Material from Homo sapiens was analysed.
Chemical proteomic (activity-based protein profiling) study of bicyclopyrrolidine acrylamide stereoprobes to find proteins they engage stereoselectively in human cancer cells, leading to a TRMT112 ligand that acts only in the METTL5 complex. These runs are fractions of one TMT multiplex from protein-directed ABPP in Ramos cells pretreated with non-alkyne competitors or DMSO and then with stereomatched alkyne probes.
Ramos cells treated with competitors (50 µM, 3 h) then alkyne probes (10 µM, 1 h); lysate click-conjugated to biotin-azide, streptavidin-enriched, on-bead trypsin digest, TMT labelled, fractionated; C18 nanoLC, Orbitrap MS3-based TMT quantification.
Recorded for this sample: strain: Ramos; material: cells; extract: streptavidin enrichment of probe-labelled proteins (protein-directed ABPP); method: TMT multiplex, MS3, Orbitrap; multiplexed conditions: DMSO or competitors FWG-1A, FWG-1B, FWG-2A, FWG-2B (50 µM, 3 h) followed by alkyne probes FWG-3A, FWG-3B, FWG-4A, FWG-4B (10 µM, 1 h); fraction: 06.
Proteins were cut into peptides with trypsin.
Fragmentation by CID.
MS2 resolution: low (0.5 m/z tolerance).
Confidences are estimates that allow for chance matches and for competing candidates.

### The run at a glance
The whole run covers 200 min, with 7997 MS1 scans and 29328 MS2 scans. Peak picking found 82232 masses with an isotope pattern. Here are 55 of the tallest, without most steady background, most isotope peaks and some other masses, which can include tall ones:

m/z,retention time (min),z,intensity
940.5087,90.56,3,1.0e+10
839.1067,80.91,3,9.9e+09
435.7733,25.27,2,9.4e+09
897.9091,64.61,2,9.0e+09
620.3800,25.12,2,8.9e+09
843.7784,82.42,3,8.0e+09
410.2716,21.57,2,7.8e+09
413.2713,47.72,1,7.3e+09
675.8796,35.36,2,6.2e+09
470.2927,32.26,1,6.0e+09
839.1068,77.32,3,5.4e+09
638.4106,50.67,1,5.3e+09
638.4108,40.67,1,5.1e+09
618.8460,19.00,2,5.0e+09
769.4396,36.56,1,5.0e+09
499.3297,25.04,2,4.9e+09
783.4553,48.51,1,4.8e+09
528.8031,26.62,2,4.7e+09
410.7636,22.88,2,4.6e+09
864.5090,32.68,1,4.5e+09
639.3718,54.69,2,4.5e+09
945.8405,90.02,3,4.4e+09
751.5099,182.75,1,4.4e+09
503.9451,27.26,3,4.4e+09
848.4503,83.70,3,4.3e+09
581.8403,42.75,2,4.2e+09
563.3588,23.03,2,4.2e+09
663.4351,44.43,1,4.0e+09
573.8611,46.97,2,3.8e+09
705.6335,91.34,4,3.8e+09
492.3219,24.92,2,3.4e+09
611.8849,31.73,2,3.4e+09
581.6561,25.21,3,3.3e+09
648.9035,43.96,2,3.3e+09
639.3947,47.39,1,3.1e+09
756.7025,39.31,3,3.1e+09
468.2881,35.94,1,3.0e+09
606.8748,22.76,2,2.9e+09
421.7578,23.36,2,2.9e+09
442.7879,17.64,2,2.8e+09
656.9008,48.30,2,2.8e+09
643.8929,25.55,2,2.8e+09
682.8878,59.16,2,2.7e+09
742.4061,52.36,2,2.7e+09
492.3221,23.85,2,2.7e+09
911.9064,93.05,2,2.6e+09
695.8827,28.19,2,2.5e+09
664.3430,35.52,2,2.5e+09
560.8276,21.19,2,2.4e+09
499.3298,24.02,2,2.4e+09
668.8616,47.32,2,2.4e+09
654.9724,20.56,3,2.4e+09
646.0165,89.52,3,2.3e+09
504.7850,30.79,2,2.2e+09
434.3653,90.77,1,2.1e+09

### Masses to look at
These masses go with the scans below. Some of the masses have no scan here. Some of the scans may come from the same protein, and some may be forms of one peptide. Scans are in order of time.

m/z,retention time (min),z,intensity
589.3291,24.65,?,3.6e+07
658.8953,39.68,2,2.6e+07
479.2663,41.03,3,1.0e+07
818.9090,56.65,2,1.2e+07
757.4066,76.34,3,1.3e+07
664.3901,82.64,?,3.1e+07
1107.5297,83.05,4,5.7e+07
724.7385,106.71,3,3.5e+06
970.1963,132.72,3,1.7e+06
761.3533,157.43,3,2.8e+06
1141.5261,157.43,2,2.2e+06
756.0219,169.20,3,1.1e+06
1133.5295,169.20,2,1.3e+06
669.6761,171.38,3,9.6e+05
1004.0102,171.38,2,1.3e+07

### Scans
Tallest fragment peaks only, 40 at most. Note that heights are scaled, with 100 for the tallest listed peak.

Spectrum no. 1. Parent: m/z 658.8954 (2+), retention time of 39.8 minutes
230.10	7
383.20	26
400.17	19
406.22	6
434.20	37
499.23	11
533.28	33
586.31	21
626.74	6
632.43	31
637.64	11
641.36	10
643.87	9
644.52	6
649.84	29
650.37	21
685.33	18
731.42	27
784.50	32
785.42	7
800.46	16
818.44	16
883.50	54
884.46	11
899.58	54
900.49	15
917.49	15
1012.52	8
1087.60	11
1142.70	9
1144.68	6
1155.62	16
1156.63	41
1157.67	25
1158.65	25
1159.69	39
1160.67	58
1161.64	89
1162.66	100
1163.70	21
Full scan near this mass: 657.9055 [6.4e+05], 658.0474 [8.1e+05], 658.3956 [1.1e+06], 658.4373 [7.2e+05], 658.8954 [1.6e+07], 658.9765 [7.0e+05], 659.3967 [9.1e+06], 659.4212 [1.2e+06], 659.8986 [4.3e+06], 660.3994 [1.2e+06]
What it could be:
1. [+304.2071]-EVVVSVPQR (99%)
Source protein: Nuclear pore membrane glycoprotein 210 (NUP210, Q8TEM1)
Identified fragments:
mz,ion
383.20,y(3)-NH3
400.17,y(3)
406.22,a(1)
434.20,b(1)
499.23,y(4)
533.28,b(2)
586.31,y(5)
632.43,b(3)
649.84,parent-H2O^2
685.33,y(6)
731.42,b(4)
784.50,y(7)
785.42,y(7) 13C
800.46,b(5)-H2O
818.44,b(5)
883.50,y(8)
884.46,y(8) 13C
899.58,b(6)-H2O
900.49,b(6)-H2O 13C
917.49,b(6)
1142.70,b(8)

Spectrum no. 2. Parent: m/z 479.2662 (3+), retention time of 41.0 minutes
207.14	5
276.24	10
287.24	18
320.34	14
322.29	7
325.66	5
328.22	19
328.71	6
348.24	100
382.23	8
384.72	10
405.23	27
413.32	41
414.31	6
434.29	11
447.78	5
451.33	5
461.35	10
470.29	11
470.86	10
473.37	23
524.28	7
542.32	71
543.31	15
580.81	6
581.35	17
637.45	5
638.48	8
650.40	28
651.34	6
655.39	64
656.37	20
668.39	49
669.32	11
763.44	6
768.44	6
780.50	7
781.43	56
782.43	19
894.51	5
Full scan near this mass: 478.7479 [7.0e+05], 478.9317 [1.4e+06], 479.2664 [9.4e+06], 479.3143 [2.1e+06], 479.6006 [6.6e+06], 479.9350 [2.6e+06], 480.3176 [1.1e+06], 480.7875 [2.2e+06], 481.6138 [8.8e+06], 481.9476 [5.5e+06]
What it could be:
1. [+304.2071]-EFSIIEHTR (99%)
Source protein: Outer kinetochore KNL1 complex subunit KNL1 (KNL1, Q8NG31)
Identified fragments:
mz,ion
207.14,y(3)^2
276.24,y(2)
328.22,y(5)^2
382.23,b(4)-H2O^2
384.72,y(6)^2
413.32,y(3)
414.31,y(3) 13C
434.29,b(1)
447.78,b(5)^2
473.37,parent-H2O^3
524.28,y(4)-H2O
542.32,y(4)
543.31,y(4) 13C
580.81,b(7)^2
581.35,b(2)
637.45,y(5)-H2O
650.40,b(3)-H2O
651.34,b(3)-H2O 13C
655.39,y(5)
656.37,y(5) 13C
668.39,b(3)
669.32,b(3) 13C
763.44,b(4)-H2O
768.44,y(6)
781.43,b(4)
782.43,b(4) 13C
894.51,b(5)

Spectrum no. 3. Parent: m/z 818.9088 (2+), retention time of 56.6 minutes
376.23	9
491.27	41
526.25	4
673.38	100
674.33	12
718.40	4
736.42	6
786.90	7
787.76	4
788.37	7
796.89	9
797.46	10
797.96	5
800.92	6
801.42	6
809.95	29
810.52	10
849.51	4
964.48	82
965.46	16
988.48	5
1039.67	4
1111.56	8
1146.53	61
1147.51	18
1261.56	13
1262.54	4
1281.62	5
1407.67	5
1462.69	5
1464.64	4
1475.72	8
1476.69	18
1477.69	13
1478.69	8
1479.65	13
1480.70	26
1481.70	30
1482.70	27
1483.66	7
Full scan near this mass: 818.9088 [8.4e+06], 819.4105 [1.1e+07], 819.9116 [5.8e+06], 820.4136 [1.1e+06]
What it could be:
1. [+304.2071]-ADGTSLDFSTYR (99%)
Source protein: Outer kinetochore KNL1 complex subunit KNL1 (KNL1, Q8NG31)
Identified fragments:
mz,ion
376.23,b(1)
491.27,b(2)
526.25,y(4)
673.38,y(5)
674.33,y(5) 13C
718.40,b(5)-H2O
736.42,b(5)
788.37,y(6)
809.95,parent-H2O^2
849.51,b(6)
964.48,b(7)
965.46,b(7) 13C
988.48,y(8)
1111.56,b(8)
1146.53,y(10)
1147.51,y(10) 13C
1261.56,y(11)
1262.54,y(11) 13C
1281.62,b(10)-H2O
1462.69,b(11)

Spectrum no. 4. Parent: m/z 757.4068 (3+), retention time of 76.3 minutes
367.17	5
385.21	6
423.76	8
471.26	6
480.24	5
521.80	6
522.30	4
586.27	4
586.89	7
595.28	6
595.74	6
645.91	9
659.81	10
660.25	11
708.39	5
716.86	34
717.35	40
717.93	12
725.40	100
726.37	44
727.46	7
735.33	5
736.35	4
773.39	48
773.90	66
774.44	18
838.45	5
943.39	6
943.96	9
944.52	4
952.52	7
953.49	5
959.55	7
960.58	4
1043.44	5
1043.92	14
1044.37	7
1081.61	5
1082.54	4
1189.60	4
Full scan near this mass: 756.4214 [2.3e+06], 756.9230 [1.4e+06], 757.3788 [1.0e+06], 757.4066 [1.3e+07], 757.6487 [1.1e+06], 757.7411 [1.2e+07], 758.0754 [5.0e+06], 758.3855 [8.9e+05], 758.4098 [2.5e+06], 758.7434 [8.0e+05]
What it could be:
1. [+304.2071]-HYQLLTEENIPENPLR (99%)
Source protein: Signal transducer and activator of transcription 2 (STAT2, P52630)
Identified fragments:
mz,ion
385.21,y(3)
423.76,b(4)^2
480.24,b(5)^2
595.28,b(7)^2
660.25,b(8)^2
717.35,b(9)^2
725.40,y(6)
726.37,y(6) 13C
773.90,b(10)^2
838.45,y(7)
943.96,b(13)^2
952.52,y(8)
953.49,y(8) 13C
959.55,b(5)
960.58,b(5) 13C
1081.61,y(9)
1082.54,y(9) 13C
1189.60,b(7)

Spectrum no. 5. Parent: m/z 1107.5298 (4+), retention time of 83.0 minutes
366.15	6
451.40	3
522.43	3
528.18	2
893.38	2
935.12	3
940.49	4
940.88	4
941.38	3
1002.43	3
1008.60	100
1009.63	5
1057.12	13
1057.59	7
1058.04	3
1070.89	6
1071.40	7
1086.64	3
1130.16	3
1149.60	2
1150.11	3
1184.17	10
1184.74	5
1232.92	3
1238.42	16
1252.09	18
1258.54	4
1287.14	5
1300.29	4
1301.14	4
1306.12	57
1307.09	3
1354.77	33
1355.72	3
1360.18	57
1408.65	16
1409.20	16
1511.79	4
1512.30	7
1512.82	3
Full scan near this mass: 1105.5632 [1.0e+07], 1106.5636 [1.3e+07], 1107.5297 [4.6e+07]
What it could be: unassigned

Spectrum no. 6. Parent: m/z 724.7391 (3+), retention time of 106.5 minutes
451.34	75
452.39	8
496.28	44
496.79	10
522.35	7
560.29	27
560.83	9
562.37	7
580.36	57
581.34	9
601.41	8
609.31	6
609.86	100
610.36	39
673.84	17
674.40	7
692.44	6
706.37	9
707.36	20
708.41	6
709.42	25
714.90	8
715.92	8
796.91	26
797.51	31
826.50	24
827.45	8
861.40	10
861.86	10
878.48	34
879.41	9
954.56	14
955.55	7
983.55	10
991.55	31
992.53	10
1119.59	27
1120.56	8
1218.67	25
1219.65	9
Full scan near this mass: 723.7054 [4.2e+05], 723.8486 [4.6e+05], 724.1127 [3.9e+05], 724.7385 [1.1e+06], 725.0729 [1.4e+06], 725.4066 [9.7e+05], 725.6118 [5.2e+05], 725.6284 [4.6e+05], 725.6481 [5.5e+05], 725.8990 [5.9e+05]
What it could be:
1. [+304.2071]-ELSDEIQVQVFEK[+304.2071] (99%)
Source protein: Nuclear pore membrane glycoprotein 210 (NUP210, Q8TEM1)
Identified fragments:
mz,ion
451.34,y(1)
452.39,y(1) 13C
496.28,b(6)^2
560.29,b(7)^2
562.37,y(2)-H2O
580.36,y(2)
581.34,y(2) 13C
609.86,b(8)^2
673.84,b(9)^2
709.42,y(3)-H2O
796.91,b(11)^2
826.50,y(4)
827.45,y(4) 13C
878.48,b(5)
879.41,b(5) 13C
954.56,y(5)
955.55,y(5) 13C
991.55,b(6)
992.53,b(6) 13C
1119.59,b(7)
1120.56,b(7) 13C
1218.67,b(8)
1219.65,b(8) 13C

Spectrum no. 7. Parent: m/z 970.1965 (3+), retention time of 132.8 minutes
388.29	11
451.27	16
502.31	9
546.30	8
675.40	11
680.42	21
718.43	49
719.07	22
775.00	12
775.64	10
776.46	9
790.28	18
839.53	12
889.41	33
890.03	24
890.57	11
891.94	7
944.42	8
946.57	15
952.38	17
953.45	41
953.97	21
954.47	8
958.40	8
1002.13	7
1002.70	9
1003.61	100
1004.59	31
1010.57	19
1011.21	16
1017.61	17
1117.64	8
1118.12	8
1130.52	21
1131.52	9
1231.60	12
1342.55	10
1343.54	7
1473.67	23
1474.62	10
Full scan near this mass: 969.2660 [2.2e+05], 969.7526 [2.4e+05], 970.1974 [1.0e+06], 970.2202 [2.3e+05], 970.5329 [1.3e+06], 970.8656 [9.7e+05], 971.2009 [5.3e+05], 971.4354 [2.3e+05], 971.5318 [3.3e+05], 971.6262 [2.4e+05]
What it could be:
1. [+42.0106]-M[+15.9949]DELQDVQLTEIK[+304.2071]PLLNDK[+304.2071] (99%)
Source protein: Protein NDRG3 (NDRG3, Q9UGV2)
Identified fragments:
mz,ion
451.27,y(1)
502.31,y(6)^2
675.40,b(5)
680.42,y(3)
718.43,y(7)^2
775.00,y(8)^2
790.28,b(6)
839.53,y(9)^2
889.41,b(7)
890.03,y(10)^2
944.42,b(13)-H2O^2
946.57,y(11)^2
953.45,b(13)^2
1003.61,y(6)
1004.59,y(6) 13C
1010.57,y(12)^2
1117.64,y(14)^2
1130.52,b(9)
1131.52,b(9) 13C
1231.60,b(10)
1473.67,b(12)
1474.62,b(12) 13C

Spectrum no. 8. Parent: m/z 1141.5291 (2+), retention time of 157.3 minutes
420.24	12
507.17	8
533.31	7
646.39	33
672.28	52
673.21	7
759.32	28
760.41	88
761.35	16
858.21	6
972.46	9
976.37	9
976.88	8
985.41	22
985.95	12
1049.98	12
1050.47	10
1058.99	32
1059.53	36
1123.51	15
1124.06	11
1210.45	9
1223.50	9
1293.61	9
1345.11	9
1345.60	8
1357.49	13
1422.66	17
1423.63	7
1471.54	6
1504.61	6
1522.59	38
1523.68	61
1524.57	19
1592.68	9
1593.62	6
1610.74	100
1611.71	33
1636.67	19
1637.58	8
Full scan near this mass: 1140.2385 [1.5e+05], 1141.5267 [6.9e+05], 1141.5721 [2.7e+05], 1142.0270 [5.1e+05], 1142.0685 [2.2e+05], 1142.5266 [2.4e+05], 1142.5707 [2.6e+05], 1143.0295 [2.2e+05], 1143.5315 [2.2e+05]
What it could be:
1. [+304.2071]-DILNPDSSM[+15.9949]ETSPDFFF (99%)
Source protein: Gamma-interferon-inducible protein 16 (IFI16, Q16666)
Identified fragments:
mz,ion
420.24,b(1)
533.31,b(2)
646.39,b(3)
672.28,y(5)
673.21,y(5) 13C
759.32,y(6)
760.41,b(4)
761.35,b(4) 13C
972.46,b(6)
1059.53,b(7)
1223.50,y(10)
1293.61,b(9)
1422.66,b(10)
1423.63,b(10) 13C
1504.61,y(13)-H2O
1522.59,y(13)
1523.68,b(11)
1524.57,b(11) 13C
1592.68,b(12)-H2O
1610.74,b(12)
1611.71,b(12) 13C
1636.67,y(14)
1637.58,y(14) 13C

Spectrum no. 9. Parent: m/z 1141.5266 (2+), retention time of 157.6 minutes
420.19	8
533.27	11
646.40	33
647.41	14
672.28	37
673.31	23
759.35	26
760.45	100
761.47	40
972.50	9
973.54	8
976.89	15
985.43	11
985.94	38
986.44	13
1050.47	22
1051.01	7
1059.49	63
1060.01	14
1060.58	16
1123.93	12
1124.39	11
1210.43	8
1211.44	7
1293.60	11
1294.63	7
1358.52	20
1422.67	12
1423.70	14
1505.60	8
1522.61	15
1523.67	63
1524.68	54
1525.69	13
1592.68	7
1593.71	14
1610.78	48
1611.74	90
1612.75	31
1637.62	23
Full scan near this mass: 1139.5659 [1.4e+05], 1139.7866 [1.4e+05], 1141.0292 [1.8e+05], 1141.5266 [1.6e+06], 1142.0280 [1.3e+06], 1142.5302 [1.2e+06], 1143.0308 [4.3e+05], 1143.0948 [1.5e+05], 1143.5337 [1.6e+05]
The same precursor as scan 8 and at about the same time. Recurring here: scan 8's b(7), b(9), b(10), b(11), b(12), y(5), y(6) and y(13).
What it could be:
1. [+304.2071]-DILNPDSSM[+15.9949]ETSPDFFF (99%)
Source protein: Gamma-interferon-inducible protein 16 (IFI16, Q16666)
Identified fragments:
mz,ion
420.19,b(1)
533.27,b(2)
646.40,b(3)
647.41,b(3) 13C
672.28,y(5)
759.35,y(6)
760.45,b(4)
761.47,b(4) 13C
972.50,b(6)
1059.49,b(7)
1293.60,b(9)
1294.63,b(9) 13C
1422.67,b(10)
1522.61,y(13)
1523.67,b(11)
1524.68,b(11) 13C
1592.68,b(12)-H2O
1593.71,b(12)-NH3
1610.78,b(12)

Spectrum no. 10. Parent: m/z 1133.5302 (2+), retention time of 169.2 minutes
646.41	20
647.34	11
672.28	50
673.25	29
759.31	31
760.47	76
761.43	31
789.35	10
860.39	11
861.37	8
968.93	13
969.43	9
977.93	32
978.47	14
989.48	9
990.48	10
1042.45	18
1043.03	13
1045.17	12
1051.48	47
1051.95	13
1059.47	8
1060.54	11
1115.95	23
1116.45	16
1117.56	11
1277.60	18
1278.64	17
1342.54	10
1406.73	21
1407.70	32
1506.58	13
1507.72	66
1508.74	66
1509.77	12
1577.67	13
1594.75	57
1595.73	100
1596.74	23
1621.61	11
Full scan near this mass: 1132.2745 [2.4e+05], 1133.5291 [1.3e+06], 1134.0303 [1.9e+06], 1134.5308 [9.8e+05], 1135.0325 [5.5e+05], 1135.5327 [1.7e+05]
Relative to scan 9, this peptide measures about 15.99 Da lighter. Shared peaks include scan 9's b(3), b(4), b(7), y(5) and y(6). Shifted by that mass: that scan's b(9) to 1277.60, b(10) to 1406.73, b(11) to 1507.72, b(12) to 1594.75, y(13) to 1506.58.
What it could be:
1. [+304.2071]-DILNPDSSMETSPDFFF (90%)
Source protein: Gamma-interferon-inducible protein 16 (IFI16, Q16666)
Identified fragments:
mz,ion
646.41,b(3)
647.34,b(3) 13C
672.28,y(5)
759.31,y(6)
760.47,b(4)
761.43,b(4) 13C
860.39,y(7)
989.48,y(8)
1042.45,b(7)-NH3
1059.47,b(7)
1277.60,b(9)
1278.64,b(9) 13C
1406.73,b(10)
1506.58,y(13)
1507.72,b(11)
1508.74,b(11) 13C
1577.67,b(12)-NH3
1594.75,b(12)

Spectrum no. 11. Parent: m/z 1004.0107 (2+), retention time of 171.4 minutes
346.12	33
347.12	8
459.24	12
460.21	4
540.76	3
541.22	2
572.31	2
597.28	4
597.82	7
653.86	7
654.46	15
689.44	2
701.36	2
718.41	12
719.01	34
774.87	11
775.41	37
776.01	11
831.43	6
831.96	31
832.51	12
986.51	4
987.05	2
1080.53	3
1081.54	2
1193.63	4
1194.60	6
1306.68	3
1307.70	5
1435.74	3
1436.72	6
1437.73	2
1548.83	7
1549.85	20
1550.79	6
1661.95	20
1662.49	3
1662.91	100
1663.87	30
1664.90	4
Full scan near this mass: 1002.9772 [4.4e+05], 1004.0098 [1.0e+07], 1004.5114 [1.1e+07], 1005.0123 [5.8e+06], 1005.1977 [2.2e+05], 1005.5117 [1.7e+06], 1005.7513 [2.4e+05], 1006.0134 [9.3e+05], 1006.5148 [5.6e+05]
What it could be:
1. [+304.2071]-IDGVEDM[+15.9949]LLELLPDD (90%)
Source protein: T-cell leukemia/lymphoma protein 1A (TCL1A, P56279)
Identified fragments:
mz,ion
346.12,y(3)
459.24,y(4)
460.21,y(4) 13C
689.44,b(4)
701.36,y(6)
1080.53,b(7)
1081.54,b(7) 13C
1193.63,b(8)
1306.68,b(9)
1435.74,b(10)
1548.83,b(11)
1661.95,b(12)

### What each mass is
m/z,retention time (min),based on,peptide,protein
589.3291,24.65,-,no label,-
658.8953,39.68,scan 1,[+304.2071]-EVVVSVPQR,NUP210
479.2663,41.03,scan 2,[+304.2071]-EFSIIEHTR,KNL1
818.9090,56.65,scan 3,[+304.2071]-ADGTSLDFSTYR,KNL1
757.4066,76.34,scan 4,[+304.2071]-HYQLLTEENIPENPLR,STAT2
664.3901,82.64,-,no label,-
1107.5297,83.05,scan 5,no label,-
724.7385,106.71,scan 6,[+304.2071]-ELSDEIQVQVFEK[+304.2071],NUP210
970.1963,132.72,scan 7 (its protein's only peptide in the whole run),[+42.0106]-M[+15.9949]DELQDVQLTEIK[+304.2071]PLLNDK[+304.2071],NDRG3 (rests on one peptide)
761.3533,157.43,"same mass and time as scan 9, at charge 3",[+304.2071]-DILNPDSSM[+15.9949]ETSPDFFF,IFI16
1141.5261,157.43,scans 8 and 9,[+304.2071]-DILNPDSSM[+15.9949]ETSPDFFF,IFI16
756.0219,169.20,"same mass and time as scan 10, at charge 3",[+304.2071]-DILNPDSSMETSPDFFF,IFI16
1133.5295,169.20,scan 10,[+304.2071]-DILNPDSSMETSPDFFF,IFI16
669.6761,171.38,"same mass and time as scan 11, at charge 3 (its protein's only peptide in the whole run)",[+304.2071]-IDGVEDM[+15.9949]LLELLPDD,TCL1A (rests on one peptide)
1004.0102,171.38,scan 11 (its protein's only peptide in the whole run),[+304.2071]-IDGVEDM[+15.9949]LLELLPDD,TCL1A (rests on one peptide)

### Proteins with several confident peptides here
- Scans 1 and 6: 2 peptides of Nuclear pore membrane glycoprotein 210 (NUP210, Q8TEM1). These scans cover residues 1273-1285 and 1548-1556 of its 1887 residues.
- Scans 2 and 3: 2 peptides of Outer kinetochore KNL1 complex subunit KNL1 (KNL1, Q8NG31). These scans cover residues 151-159 and 1856-1867 of its 2342 residues.